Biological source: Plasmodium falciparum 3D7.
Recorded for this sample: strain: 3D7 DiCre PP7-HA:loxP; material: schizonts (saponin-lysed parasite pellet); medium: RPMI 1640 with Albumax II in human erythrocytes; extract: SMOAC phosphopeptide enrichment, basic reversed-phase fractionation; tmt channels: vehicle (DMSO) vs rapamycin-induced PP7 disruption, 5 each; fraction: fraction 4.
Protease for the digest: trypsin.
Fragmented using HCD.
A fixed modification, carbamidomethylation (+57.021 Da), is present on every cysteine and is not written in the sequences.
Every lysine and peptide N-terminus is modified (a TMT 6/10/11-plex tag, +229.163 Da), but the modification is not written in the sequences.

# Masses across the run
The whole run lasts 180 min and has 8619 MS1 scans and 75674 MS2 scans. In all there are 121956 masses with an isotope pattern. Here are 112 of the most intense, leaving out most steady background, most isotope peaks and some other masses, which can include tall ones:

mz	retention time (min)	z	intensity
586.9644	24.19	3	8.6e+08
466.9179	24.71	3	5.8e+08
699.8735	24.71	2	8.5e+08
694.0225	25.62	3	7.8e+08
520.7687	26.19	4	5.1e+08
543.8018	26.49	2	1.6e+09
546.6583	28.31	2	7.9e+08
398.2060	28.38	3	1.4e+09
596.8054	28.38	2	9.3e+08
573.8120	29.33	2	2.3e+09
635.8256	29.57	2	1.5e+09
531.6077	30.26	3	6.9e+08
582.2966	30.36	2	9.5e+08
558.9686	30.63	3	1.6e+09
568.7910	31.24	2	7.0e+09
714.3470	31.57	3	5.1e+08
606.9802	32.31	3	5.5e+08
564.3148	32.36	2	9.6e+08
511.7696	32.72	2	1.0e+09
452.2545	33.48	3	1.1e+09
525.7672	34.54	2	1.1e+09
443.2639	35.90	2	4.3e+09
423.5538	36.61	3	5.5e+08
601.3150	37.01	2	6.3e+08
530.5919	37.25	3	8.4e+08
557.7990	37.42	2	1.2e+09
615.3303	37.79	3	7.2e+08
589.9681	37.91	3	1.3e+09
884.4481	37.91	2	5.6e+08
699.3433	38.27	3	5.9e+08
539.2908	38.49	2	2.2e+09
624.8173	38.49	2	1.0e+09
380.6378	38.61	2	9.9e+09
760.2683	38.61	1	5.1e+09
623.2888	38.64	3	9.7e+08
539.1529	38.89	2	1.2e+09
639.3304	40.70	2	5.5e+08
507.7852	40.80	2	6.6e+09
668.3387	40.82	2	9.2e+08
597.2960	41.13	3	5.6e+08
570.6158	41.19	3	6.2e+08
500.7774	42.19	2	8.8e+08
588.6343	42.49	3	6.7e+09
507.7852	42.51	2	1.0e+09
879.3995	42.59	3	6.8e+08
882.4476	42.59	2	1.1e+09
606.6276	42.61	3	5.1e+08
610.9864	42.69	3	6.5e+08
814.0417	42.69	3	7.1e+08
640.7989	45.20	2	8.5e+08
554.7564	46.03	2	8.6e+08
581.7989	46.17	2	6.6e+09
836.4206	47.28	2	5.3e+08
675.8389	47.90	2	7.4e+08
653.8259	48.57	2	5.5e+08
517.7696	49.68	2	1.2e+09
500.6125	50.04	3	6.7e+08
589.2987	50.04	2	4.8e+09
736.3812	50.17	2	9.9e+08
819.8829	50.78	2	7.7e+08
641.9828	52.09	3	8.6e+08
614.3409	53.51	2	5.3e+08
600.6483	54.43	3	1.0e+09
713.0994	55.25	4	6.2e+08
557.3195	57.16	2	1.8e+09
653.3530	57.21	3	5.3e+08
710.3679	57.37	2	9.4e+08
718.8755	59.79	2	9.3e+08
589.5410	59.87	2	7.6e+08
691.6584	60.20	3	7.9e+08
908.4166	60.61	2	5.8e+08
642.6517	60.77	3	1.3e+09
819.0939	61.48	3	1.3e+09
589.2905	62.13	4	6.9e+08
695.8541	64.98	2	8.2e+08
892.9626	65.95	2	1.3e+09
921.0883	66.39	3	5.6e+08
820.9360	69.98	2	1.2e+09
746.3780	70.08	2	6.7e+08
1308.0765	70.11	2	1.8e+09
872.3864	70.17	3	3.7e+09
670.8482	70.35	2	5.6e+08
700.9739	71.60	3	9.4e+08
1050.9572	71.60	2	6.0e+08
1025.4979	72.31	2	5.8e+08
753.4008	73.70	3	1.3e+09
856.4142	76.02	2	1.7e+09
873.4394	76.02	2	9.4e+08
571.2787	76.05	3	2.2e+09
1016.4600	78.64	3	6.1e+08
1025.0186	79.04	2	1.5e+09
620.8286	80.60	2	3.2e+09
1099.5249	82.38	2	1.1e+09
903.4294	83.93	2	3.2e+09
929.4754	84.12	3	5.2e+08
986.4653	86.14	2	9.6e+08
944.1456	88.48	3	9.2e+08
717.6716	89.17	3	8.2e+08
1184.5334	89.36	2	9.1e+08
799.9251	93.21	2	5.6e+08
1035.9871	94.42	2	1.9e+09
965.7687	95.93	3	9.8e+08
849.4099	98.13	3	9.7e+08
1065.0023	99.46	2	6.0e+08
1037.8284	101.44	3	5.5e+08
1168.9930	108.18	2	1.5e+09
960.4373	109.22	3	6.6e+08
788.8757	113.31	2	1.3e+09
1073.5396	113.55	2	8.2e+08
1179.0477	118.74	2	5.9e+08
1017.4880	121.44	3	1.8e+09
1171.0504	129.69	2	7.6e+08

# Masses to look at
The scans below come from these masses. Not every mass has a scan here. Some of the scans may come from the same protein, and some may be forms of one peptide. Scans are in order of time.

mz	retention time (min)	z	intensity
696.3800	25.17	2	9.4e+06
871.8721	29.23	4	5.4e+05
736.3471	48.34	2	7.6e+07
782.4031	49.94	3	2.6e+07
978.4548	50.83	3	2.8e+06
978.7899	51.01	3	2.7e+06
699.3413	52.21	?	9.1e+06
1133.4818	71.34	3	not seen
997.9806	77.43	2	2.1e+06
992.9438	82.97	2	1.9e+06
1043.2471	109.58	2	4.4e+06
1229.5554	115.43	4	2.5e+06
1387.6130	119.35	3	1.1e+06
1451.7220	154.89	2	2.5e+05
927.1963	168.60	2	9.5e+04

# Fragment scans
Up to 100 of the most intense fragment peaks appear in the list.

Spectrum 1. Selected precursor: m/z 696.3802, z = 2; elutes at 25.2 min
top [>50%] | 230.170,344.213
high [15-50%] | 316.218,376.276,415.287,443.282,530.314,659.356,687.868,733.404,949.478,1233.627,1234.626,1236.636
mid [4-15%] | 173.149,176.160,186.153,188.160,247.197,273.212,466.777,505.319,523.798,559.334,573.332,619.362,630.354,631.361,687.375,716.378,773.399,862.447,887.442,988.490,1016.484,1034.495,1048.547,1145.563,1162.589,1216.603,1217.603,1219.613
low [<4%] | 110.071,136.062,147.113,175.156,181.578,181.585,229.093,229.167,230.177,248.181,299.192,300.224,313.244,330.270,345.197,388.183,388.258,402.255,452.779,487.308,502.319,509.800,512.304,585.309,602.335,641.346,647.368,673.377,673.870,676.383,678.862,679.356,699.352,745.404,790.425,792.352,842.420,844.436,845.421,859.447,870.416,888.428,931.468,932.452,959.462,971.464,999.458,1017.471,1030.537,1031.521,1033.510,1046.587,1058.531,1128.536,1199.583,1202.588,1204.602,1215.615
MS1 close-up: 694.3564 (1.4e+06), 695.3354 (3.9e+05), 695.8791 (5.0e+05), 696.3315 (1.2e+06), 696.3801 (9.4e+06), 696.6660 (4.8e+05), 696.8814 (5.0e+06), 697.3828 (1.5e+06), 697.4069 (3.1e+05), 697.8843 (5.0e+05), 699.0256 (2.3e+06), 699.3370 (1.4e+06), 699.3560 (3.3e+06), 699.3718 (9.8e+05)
Labelled peaks: 376.276 = y1 +K; 505.319 = y2 +E; 619.362 = y3 +N; 733.404 = y4 +N; 862.447 = y5 +E; 949.478 = y6 +S; 1048.547 = y7 +V; 344.213 = b1 +N; 443.282 = b2 +V; 530.314 = b3 +S; 659.356 = b4 +E; 773.399 = b5 +N; 887.442 = b6 +N; 1016.484 = b7 +E; 487.308 = y2-H2O; 602.335 = y3-NH3; 716.378 = y4-NH3; 844.436 = y5-H2O; 845.421 = y5-NH3; 931.468 = y6-H2O; 932.452 = y6-NH3; 1030.537 = y7-H2O; 1031.521 = y7-NH3; 512.304 = b3-H2O; 641.346 = b4-H2O; 870.416 = b6-NH3; 999.458 = b7-NH3; 316.218 = a1; 415.287 = a2; 502.319 = a3; 631.361 = a4; 745.404 = a5; 859.447 = a6; 988.490 = a7; 687.375 = precursor-H2O++; 687.868 = precursor-NH3++; 229.093 = int. NN; 230.170 = whole tag
Candidates, best first:
1. NVSENNEK: high, 99%

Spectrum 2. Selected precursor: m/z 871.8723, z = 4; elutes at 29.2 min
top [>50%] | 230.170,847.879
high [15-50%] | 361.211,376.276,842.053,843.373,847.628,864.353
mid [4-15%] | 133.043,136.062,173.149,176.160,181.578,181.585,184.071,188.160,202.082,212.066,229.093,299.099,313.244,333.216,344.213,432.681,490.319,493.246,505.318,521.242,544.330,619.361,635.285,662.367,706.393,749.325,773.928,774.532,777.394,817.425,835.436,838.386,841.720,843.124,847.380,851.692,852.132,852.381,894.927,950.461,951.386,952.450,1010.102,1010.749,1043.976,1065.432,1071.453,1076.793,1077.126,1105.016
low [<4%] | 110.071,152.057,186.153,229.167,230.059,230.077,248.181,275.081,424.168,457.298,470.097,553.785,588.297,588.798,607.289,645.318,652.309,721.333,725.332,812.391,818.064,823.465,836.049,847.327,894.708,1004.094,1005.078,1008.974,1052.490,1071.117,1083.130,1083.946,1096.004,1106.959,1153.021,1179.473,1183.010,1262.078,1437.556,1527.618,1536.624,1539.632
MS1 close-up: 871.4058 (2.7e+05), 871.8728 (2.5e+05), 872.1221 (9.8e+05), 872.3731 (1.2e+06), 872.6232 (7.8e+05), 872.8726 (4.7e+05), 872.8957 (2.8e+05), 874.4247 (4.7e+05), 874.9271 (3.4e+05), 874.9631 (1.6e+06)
Labelled peaks: 376.276 = y1 +K; 505.318 = y2 +E; 619.361 = y3 +N; 706.393 = y4 +S; 835.436 = y5 +E; 950.461 = y6 +D; 553.785 = y7++ +R; 361.211 = b1 +M; 521.242 = b2 +C; 635.285 = b3 +N; 749.325 = b4 +N; 864.353 = b5 +D; 951.386 = b6 +S; 1065.432 = b7 +N; 1179.473 = b8 +N; 817.425 = y5-H2O; 588.297 = y8-H3PO4++; 645.318 = y9-H3PO4++; 725.332 = y10-H3PO4++; 843.373 = y11-H2O++; 1262.078 = y20-H3PO4++; 847.327 = b5-NH3; 333.216 = a1; 493.246 = a2; 607.289 = a3; 721.333 = a4; 847.380 = precursor-H3PO4++++; 133.043 = imm(C(cam)); 230.170 = whole tag; 588.798 = y8-H3PO4++ iso1
Candidates, best first:
1. MCNNDSNNSSNNISRCNS(ph)RDESNEK: fairly high, 85%
2. MCNNDSNNS(ph)SNNISRCNSRDESNEK: very low, 5%
The fragments leave the site open.

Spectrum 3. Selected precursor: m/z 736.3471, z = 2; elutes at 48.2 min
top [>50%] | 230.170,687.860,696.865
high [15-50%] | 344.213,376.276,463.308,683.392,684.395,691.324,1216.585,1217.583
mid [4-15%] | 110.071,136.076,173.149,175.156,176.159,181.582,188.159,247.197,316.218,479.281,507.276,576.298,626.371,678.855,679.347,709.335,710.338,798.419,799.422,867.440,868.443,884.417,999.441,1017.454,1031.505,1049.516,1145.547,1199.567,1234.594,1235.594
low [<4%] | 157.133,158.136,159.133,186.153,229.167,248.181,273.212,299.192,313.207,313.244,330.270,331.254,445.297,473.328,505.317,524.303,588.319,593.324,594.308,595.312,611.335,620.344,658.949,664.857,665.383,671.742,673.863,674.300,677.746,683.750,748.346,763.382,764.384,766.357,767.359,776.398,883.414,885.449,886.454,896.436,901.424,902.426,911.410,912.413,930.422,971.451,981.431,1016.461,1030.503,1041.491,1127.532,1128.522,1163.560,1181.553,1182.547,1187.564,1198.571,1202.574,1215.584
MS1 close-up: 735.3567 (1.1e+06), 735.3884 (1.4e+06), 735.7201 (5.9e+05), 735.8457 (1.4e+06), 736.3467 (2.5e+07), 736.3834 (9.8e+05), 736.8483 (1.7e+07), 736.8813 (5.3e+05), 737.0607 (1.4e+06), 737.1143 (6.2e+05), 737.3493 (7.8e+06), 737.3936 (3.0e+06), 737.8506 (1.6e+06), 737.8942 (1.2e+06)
Labelled peaks: 376.276 = y1 +K; 463.308 = y2 +S; 626.371 = y3 +Y; 683.392 = y4 +G; 798.419 = y5 +D; 344.213 = b1 +N; 507.276 = b2 +Y; 445.297 = y2-H2O; 665.383 = y4-H2O; 867.440 = y6-H3PO4; 1030.503 = y7-H3PO4; 576.298 = b3-H3PO4; 691.324 = b4-H3PO4; 748.346 = b5-H3PO4; 911.410 = b6-H3PO4; 316.218 = a1; 479.281 = a2; 136.076 = imm(Y); 230.170 = whole tag
Candidates, best first:
1. NYS(ph)DGYSK: high, 99%

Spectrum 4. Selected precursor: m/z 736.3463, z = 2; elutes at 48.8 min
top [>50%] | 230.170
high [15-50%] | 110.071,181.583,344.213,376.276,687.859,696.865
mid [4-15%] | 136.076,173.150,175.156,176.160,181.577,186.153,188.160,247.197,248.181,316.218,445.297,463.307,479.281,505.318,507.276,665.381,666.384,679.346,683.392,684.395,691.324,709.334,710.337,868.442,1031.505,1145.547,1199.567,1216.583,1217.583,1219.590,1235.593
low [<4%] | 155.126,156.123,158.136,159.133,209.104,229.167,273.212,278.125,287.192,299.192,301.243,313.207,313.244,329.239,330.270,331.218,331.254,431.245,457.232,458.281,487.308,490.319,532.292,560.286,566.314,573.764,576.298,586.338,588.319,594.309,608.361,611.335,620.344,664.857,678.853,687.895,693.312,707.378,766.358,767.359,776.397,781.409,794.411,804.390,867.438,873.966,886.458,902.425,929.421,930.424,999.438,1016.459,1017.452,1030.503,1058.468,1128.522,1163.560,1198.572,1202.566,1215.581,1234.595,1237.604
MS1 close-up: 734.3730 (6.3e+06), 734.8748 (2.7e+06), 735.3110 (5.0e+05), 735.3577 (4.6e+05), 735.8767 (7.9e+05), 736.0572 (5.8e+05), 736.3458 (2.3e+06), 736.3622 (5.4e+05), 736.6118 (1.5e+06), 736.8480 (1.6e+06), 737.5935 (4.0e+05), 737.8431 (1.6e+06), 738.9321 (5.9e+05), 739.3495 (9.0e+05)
Same precursor as scan 3. A modification may sit on another residue here, which would move the fragments between the two sites. The peaks in common include scan 3's b1, b2 and y1.
Labelled peaks: 376.276 = y1 +K; 344.213 = b1 +N; 507.276 = b2 +Y; 594.309 = b3 +S; 709.334 = b4 +D; 766.358 = b5 +G; 929.421 = b6 +Y; 445.297 = y2-H3PO4; 608.361 = y3-H3PO4; 665.381 = y4-H3PO4; 867.438 = y6-H3PO4; 1030.503 = y7-H3PO4; 576.298 = b3-H2O; 691.324 = b4-H2O; 316.218 = a1; 479.281 = a2; 566.314 = a3; 136.076 = imm(Y); 230.170 = whole tag
Candidates, best first:
1. NYSDGYS(ph)K: high, 99%

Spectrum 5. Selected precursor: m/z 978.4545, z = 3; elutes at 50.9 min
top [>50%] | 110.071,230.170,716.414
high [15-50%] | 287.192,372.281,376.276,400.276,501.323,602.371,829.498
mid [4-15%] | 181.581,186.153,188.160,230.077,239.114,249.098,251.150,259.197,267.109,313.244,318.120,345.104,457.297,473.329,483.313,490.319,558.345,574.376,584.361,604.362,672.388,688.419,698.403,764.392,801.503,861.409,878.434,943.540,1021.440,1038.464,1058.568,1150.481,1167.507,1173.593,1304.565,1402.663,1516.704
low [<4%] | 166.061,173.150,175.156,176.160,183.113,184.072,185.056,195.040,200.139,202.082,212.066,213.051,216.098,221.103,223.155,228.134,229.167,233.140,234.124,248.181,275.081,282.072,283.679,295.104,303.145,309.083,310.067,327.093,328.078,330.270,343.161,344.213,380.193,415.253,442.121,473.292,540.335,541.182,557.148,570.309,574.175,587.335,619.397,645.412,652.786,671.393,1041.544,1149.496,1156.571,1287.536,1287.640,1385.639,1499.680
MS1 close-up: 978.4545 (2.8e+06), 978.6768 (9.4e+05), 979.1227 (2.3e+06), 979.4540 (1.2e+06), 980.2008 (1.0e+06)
Labelled peaks: 376.276 = y1 +K; 490.319 = y2 +N; 604.362 = y3 +N; 764.392 = y4 +C; 878.434 = y5 +N; 1038.464 = y6 +C; 1167.507 = y7 +E; 1304.565 = y8 +H; 652.786 = y8++; 287.192 = b1 +G; 400.276 = b2 +L; 501.323 = b3 +T; 602.371 = b4 +T; 716.414 = b5 +N; 829.498 = b6 +I; 943.540 = b7 +N; 1058.568 = b8 +D; 1173.593 = b9 +D; 1287.640 = b10 +N; 1402.663 = b11 +D; 1516.704 = b12 +N; 473.292 = y2-NH3; 587.335 = y3-NH3; 861.409 = y5-NH3; 1021.440 = y6-NH3; 1149.496 = y7-H2O; 1150.481 = y7-NH3; 1287.536 = y8-NH3; 483.313 = b3-H2O; 584.361 = b4-H2O; 698.403 = b5-H2O; 1041.544 = b8-NH3; 1156.571 = b9-NH3; 1385.639 = b11-NH3; 1499.680 = b12-NH3; 259.197 = a1; 372.281 = a2; 473.329 = a3; 574.376 = a4; 688.419 = a5; 801.503 = a6; 200.139 = int. NI-CO; 202.082 = int. ND-CO; 216.098 = int. TN; 223.155 = int. LH-CO; 228.134 = int. NI; 230.077 = int. ND; 239.114 = int. HE-CO; 249.098 = int. HE-H2O; 251.150 = int. LH; 267.109 = int. HE; 275.081 = int. CN; 343.161 = int. IND; 345.104 = int. NDD; 380.193 = int. LHE; 541.182 = int. HECN; 110.071 = imm(H); 230.170 = whole tag
Candidates, best first:
1. GLTTNINDDNDNLHECNCNNK: high, 99%

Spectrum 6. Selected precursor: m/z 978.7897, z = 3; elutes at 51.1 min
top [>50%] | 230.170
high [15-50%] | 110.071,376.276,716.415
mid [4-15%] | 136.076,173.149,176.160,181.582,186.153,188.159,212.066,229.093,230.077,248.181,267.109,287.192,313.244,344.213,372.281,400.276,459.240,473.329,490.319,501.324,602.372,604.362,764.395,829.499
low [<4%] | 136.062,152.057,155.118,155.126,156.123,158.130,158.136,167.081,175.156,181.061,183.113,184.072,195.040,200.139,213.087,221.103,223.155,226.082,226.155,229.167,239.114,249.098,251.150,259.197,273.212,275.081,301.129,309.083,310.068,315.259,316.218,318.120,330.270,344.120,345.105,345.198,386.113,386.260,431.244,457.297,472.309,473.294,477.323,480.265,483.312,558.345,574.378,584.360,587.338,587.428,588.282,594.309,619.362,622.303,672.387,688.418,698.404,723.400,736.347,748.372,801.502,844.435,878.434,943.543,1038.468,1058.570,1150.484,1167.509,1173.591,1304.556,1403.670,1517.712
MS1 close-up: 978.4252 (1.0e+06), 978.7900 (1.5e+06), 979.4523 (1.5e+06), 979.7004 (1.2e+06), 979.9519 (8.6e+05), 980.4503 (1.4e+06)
Labelled peaks: 376.276 = y1 +K; 490.319 = y2 +N; 604.362 = y3 +N; 764.395 = y4 +C; 878.434 = y5 +N; 1038.468 = y6 +C; 1167.509 = y7 +E; 287.192 = b1 +G; 400.276 = b2 +L; 501.324 = b3 +T; 602.372 = b4 +T; 716.415 = b5 +N; 829.499 = b6 +I; 943.543 = b7 +N; 1058.570 = b8 +D; 1173.591 = b9 +D; 472.309 = y2-H2O; 473.294 = y2-NH3; 587.338 = y3-NH3; 1150.484 = y7-NH3; 483.312 = b3-H2O; 584.360 = b4-H2O; 698.404 = b5-H2O; 259.197 = a1; 372.281 = a2; 473.329 = a3; 574.378 = a4; 688.418 = a5; 801.502 = a6; 344.120 = int. NDN; 345.105 = int. NDD; 110.071 = imm(H); 230.170 = whole tag
Candidates, best first:
1. GLTTNINDDNDNLHECNCNNK isolated at M+1: fairly high, 95%

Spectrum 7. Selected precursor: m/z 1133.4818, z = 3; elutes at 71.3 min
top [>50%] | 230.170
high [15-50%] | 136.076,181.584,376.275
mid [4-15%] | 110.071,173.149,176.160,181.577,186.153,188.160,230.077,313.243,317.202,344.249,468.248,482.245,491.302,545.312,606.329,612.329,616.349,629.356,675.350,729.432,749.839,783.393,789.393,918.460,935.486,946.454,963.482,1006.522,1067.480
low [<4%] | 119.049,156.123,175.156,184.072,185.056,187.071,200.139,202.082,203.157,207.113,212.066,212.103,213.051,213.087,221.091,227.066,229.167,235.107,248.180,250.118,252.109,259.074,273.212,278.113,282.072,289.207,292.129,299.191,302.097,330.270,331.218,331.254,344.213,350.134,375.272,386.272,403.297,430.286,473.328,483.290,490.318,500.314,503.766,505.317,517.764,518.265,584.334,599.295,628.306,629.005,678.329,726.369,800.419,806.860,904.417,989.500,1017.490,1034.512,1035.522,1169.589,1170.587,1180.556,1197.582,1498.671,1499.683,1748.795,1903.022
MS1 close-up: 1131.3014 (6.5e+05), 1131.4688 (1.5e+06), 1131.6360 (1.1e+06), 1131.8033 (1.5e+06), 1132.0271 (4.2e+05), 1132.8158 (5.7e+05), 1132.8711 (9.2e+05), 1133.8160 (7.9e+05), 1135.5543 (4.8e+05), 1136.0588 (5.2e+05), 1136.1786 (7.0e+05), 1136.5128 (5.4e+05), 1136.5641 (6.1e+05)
Labelled peaks: 376.275 = y1 +K; 491.302 = y2 +D; 606.329 = y3 +D; 386.272 = b1 +R; 500.314 = b2 +N; 629.356 = b3 +E; 800.419 = b5 +NG; 963.482 = b6 +Y; 482.245 = b6++; 1034.512 = b7 +A; 517.764 = b7++; 1197.582 = b8 +Y; 599.295 = b8++; 1498.671 = b11 +GED; 749.839 = b11++; 806.860 = b12++ +N; 675.350 = y4-H3PO4; 789.393 = y5-H3PO4; 904.417 = y6-H3PO4; 1067.480 = y7-H3PO4; 483.290 = b2-NH3; 612.329 = b3-NH3; 726.369 = b4-NH3; 783.393 = b5-NH3; 946.454 = b6-NH3; 1017.490 = b7-NH3; 1180.556 = b8-NH3; 935.486 = a6; 1006.522 = a7; 1169.589 = a8; 292.129 = int. GYA; 302.097 = int. GED; 350.134 = int. YGE; 136.076 = imm(Y); 230.170 = whole tag; 518.265 = b7++ iso1; 1035.522 = b7 iso1; 1170.587 = a8 iso1; 1499.683 = b11 iso1
Candidates, best first:
1. RNENGYAYGEDNYNDNIYDNS(ph)DDK isolated at M+2: high, 99%

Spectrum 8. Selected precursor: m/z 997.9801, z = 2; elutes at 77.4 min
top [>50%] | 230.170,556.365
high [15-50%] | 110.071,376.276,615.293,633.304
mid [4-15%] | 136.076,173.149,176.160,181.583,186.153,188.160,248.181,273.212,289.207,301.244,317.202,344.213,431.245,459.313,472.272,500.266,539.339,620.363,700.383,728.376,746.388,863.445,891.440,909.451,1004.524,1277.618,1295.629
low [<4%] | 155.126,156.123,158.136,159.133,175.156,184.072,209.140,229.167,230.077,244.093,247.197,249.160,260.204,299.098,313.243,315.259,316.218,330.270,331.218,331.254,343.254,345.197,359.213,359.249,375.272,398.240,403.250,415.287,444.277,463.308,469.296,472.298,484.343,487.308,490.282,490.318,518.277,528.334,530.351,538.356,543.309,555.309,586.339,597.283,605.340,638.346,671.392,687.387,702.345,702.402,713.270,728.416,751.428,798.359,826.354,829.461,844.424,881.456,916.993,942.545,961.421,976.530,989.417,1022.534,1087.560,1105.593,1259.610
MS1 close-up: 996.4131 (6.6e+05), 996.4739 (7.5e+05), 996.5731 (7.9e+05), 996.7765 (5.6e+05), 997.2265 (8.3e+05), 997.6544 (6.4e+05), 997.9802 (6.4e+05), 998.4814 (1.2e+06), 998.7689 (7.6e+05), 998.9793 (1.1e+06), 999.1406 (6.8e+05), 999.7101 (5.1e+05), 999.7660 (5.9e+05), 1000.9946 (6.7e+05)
Labelled peaks: 376.276 = y1 +K; 620.363 = y3 +PM(ox); 317.202 = b1 +S; 431.245 = b2 +N; 518.277 = b3 +S; 633.304 = b4 +D; 746.388 = b5 +I; 909.451 = b6 +Y; 1022.534 = b7 +I; 359.249 = y1-NH3; 459.313 = y2-CH4SO; 556.365 = y3-CH4SO; 671.392 = y4-CH4SO; 728.416 = y5-CH4SO; 500.266 = b3-H2O; 615.293 = b4-H2O; 728.376 = b5-H2O; 891.440 = b6-H2O; 1004.524 = b7-H2O; 1277.618 = b10-H3PO4; 289.207 = a1; 403.250 = a2; 490.282 = a3; 881.456 = a6; 136.076 = imm(Y); 230.170 = whole tag
Candidates, best first:
1. SNSDIYIT(ph)GDPM(ox)K: medium, 80%
2. SNS(ph)DIYITGDPM(ox)K: very low, 15%
The fragments leave the site open.

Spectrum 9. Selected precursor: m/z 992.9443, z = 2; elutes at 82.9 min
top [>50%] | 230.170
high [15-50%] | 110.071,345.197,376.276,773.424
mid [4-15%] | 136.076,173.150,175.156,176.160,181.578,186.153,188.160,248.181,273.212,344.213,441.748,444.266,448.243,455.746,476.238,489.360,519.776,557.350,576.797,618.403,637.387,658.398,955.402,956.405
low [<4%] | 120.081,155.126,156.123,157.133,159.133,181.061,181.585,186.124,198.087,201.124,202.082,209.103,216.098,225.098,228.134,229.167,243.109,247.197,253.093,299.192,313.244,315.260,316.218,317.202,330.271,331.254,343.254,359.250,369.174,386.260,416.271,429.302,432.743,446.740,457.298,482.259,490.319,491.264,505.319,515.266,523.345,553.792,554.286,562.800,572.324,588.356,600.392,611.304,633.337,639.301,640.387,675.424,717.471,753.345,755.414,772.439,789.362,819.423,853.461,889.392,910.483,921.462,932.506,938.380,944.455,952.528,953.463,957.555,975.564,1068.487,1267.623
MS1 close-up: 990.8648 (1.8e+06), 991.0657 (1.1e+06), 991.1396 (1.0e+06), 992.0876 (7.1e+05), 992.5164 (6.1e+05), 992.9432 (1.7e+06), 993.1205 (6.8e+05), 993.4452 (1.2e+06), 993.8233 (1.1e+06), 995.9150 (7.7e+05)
Labelled peaks: 376.276 = y1 +K; 505.319 = y2 +E; 345.197 = b1 +D; 476.238 = b2 +M; 639.301 = b3 +Y; 753.345 = b4 +N; 955.402 = b6 +SD; 1068.487 = b7 +I; 359.250 = y1-NH3; 819.423 = y5-H3PO4; 932.506 = y6-H3PO4; 938.380 = b6-NH3; 317.202 = a1; 448.243 = a2; 611.304 = a3; 136.076 = imm(Y); 230.170 = whole tag; 956.405 = b6 iso1
Candidates, best first:
1. DMYNSDIMS(ph)NEK: high, 99%

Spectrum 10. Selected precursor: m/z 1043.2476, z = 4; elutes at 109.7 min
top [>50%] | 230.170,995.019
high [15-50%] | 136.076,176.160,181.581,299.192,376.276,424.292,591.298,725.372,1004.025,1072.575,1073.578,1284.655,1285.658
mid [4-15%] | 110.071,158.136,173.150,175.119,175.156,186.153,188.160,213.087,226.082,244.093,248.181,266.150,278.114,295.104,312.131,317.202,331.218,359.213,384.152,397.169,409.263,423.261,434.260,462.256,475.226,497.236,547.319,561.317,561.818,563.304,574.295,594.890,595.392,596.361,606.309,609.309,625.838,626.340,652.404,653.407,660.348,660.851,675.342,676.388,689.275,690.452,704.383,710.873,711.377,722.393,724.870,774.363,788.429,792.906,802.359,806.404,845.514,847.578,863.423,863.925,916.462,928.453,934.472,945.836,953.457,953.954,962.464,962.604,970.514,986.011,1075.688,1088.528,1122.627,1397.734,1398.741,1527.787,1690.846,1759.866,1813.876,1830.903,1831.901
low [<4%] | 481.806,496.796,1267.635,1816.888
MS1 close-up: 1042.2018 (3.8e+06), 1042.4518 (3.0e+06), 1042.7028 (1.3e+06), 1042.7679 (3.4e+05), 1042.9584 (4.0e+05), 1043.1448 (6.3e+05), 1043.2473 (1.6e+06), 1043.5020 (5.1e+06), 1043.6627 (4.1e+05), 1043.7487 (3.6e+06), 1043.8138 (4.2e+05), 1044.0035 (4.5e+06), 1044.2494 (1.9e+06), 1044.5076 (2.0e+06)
Labelled peaks: 376.276 = y1 +K; 847.578 = y3 +NK; 424.292 = y3++; 962.604 = y4 +D; 481.806 = y4++; 1075.688 = y5 +I; 594.890 = y6++ +I; 652.404 = y7++ +D; 359.213 = b1 +E; 845.514 = b3 +KE; 423.261 = b3++; 496.796 = b4++ +F; 561.317 = b5++ +E; 625.838 = b6++ +E; 660.348 = b7-H3PO4++; 724.870 = b8-H3PO4++; 806.404 = b9-H3PO4++; 863.423 = b10-H3PO4++; 331.218 = a1; 136.076 = imm(Y); 230.170 = whole tag; 561.818 = b5++ iso1; 626.340 = b6++ iso1; 660.851 = b7-H3PO4++ iso1; 725.372 = b8-H3PO4++ iso1; 863.925 = b10-H3PO4++ iso1
Candidates, best first:
1. EKEFEES(ph)EYNQS(ph)IYNENDDIIDNKK: low, 60%
2. EKEFEES(ph)EYNQSIY(ph)NENDDIIDNKK: very low, 35%
The fragments leave the site open.

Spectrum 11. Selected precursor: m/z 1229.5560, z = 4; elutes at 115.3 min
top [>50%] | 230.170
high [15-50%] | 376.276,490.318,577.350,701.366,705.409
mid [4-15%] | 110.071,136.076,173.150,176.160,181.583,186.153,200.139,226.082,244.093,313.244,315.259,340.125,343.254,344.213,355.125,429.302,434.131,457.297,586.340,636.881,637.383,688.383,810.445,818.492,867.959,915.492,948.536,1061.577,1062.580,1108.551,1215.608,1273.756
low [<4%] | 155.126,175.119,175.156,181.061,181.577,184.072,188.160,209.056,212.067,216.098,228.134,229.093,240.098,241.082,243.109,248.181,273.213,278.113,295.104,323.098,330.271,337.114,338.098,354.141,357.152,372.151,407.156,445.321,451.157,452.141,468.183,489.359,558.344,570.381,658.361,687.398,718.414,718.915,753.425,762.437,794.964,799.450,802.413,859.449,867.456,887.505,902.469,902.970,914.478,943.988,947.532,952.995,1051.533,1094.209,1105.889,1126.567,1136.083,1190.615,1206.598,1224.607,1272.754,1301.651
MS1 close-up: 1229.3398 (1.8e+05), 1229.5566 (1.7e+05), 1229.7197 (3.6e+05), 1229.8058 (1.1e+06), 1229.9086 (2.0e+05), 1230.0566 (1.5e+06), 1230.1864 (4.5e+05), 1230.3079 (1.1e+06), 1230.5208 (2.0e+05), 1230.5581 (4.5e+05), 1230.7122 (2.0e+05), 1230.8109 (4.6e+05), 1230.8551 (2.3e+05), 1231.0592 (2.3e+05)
Labelled peaks: 376.276 = y1 +K; 490.318 = y2 +N; 577.350 = y3 +S; 705.409 = y4 +Q; 818.492 = y5 +L; 947.532 = y6 +E; 1061.577 = y7 +N; 1190.615 = y8 +E; 343.254 = b1 +L; 457.297 = b2 +N; 586.340 = b3 +E; 701.366 = b4 +D; 802.413 = b5 +T; 915.492 = b6 +L; 1272.754 = b7 +K; 636.881 = b7++; 718.414 = b8++ +Y; 687.398 = y4-H2O; 688.383 = y4-NH3; 1301.651 = y9-NH3; 867.456 = b11-H3PO4++; 315.259 = a1; 429.302 = a2; 558.344 = a3; 887.505 = a6; 354.141 = int. NEQ-H2O; 357.152 = int. QNN; 372.151 = int. NEQ; 407.156 = int. YNE; 136.076 = imm(Y); 230.170 = whole tag; 637.383 = b7++ iso1; 718.915 = b8++ iso1; 948.536 = y6 iso1; 1062.580 = y7 iso1; 1273.756 = b7 iso1
Candidates, best first:
1. LNEDTLKYS(ph)NDS(ph)TQS(ph)NVNIYNEQNNQENELQSNK: very low, 25%
2. LNEDTLKYS(ph)NDS(ph)T(ph)QSNVNIYNEQNNQENELQSNK: very low, 15%
3. LNEDTLKYS(ph)NDST(ph)QS(ph)NVNIYNEQNNQENELQSNK: very low, 15%
4. LNEDTLKYS(ph)NDSTQS(ph)NVNIY(ph)NEQNNQENELQSNK: very low, 15%
The fragments leave the site open.

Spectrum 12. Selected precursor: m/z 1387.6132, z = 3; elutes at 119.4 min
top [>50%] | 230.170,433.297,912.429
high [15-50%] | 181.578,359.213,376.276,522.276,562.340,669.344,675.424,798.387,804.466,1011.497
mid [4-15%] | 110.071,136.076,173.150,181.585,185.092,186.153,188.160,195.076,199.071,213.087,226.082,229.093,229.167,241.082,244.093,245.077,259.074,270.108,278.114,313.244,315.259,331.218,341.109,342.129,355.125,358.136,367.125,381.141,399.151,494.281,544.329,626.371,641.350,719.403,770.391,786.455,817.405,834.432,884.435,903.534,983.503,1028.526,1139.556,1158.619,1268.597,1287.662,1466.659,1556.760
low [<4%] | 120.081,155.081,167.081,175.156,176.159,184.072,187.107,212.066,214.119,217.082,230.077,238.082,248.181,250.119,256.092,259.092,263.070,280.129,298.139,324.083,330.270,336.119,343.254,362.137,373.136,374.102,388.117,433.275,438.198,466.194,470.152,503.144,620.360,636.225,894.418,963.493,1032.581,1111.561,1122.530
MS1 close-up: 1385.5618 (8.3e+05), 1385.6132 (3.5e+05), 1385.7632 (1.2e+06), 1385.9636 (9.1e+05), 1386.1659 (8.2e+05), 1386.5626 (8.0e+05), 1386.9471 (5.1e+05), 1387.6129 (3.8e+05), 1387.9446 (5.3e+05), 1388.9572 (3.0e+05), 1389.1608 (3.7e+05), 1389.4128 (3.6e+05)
Labelled peaks: 376.276 = y1 +K; 433.297 = y2 +G; 562.340 = y3 +E; 675.424 = y4 +L; 804.466 = y5 +E; 903.534 = y6 +V; 1032.581 = y7 +E; 359.213 = b1 +E; 522.276 = b2 +Y; 669.344 = b3 +F; 798.387 = b4 +E; 912.429 = b5 +N; 1011.497 = b6 +V; 1139.556 = b7 +Q; 1268.597 = b8 +E; 544.329 = y3-H2O; 786.455 = y5-H2O; 1158.619 = y9-H3PO4; 1287.662 = y10-H3PO4; 1556.760 = y13-H3PO4; 894.418 = b5-H2O; 1122.530 = b7-NH3; 1466.659 = b10-CH4SO; 331.218 = a1; 494.281 = a2; 641.350 = a3; 770.391 = a4; 884.435 = a5; 983.503 = a6; 1111.561 = a7; 155.081 = int. GP; 185.092 = int. PD-CO; 213.087 = int. PD; 214.119 = int. NV; 217.082 = int. DE-CO; 226.082 = int. EN-H2O; 229.093 = int. NN; 241.082 = int. EE-H2O; 244.093 = int. EN; 245.077 = int. DE; 250.119 = int. NY-CO; 259.092 = int. EE; 263.070 = int. M(ox)D; 270.108 = int. GPD; 278.114 = int. NY; 342.129 = int. PDE; 355.125 = int. NEE-H2O; 358.136 = int. NNE; 362.137 = int. M(ox)DV; 373.136 = int. NEE; 399.151 = int. GPDE; 120.081 = imm(F); 136.076 = imm(Y); 230.170 = whole tag
Candidates, best first:
1. EYFENVQEM(ox)DVNNEENYIGPDEGS(ph)EVELEGK isolated at M+1: high, 99%

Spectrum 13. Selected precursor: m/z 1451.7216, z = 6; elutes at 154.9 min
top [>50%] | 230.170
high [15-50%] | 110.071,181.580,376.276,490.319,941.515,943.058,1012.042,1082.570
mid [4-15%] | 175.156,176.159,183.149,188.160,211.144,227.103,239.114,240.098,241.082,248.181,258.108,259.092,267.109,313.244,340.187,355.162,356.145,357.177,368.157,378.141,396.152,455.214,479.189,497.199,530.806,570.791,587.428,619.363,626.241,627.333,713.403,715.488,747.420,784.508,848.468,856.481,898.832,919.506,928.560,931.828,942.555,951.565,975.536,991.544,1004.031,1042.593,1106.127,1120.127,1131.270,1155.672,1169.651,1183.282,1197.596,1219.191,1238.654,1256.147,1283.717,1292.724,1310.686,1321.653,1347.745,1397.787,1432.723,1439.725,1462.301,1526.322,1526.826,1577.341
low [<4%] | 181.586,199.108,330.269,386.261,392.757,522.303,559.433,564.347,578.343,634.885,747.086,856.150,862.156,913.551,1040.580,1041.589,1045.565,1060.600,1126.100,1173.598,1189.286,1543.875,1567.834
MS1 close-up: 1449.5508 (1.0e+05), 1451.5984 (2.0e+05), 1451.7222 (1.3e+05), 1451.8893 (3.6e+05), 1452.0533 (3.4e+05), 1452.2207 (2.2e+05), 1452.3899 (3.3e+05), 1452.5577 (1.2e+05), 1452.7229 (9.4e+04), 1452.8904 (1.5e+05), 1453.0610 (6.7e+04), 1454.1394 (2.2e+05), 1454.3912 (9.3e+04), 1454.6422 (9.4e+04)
Labelled peaks: no assignments
Candidates, best first: not identified

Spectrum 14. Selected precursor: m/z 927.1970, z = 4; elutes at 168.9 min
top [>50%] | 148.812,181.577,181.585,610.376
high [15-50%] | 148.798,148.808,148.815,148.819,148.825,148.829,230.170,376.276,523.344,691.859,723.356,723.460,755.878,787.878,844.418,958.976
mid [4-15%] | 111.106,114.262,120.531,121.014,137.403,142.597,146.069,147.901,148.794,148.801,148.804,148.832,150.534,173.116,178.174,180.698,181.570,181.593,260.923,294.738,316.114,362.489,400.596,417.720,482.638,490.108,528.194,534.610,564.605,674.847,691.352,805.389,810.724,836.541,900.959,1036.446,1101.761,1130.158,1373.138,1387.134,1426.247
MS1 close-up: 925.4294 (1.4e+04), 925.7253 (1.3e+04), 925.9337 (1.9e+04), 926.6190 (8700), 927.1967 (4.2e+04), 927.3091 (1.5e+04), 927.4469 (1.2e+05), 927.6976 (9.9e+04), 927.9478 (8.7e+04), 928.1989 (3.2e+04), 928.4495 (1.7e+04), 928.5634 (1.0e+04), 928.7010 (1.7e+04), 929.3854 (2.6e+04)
Labelled peaks: no assignments
Candidates, best first: unidentified

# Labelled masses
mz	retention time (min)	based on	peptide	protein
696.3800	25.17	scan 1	NVSENNEK	Golgi protein 2 (Q8IIC8)
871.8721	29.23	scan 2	MCNNDSNNSSNNISRCNS(ph)RDESNEK (site uncertain)	Uncharacterized protein (Q8IK09)
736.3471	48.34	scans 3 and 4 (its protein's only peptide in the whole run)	NYS(ph)DGYSK	Uncharacterized protein (Q8IAU4) (rests on one peptide)
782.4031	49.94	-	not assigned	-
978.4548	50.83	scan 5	GLTTNINDDNDNLHECNCNNK	Golgi protein 2 (Q8IIC8)
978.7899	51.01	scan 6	GLTTNINDDNDNLHECNCNNK isolated at M+1	Golgi protein 2 (Q8IIC8)
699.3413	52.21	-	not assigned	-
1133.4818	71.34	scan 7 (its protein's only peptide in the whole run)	RNENGYAYGEDNYNDNIYDNS(ph)DDK isolated at M+2	Uncharacterized protein (Q8IJJ1) (rests on one peptide)
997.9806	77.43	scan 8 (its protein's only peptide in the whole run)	SNSDIYIT(ph)GDPM(ox)K (site uncertain)	26S proteasome regulatory subunit RPN3, putative (A0A5K1K9F3) (rests on one peptide)
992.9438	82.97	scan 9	DMYNSDIMS(ph)NEK	Uncharacterized protein (Q8IK09)
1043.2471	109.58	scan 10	EKEFEES(ph)EYNQS(ph)IYNENDDIIDNKK (site uncertain)	Uncharacterized protein (Q8IIE2)
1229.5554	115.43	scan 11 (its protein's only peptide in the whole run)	LNEDTLKYS(ph)NDS(ph)TQS(ph)NVNIYNEQNNQENELQSNK (only a guess)	DNA-binding chaperone, putative (Q8I5N9), if the peptide is right (rests on one peptide)
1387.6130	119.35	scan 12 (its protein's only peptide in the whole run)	EYFENVQEM(ox)DVNNEENYIGPDEGS(ph)EVELEGK isolated at M+1	Uncharacterized protein (Q8IJJ1) (rests on one peptide)
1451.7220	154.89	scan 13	not assigned	-
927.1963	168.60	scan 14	not assigned	-

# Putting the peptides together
- Scans 1, 5 and 6: 2 peptides of Golgi protein 2 (PF3D7_1123500, Q8IIC8). These scans cover residues 498-505 and 612-632 of its 1336 residues.
- Scans 2 and 9: 2 peptides of Uncharacterized protein (PF3D7_1002700, Q8IK09). These scans cover residues 231-255 and 560-571 of its 944 residues.
- Scans 7 and 12: 2 peptides of Uncharacterized protein (PF3D7_1021200, Q8IJJ1). These scans cover residues 71-101 and 165-188 of its 689 residues.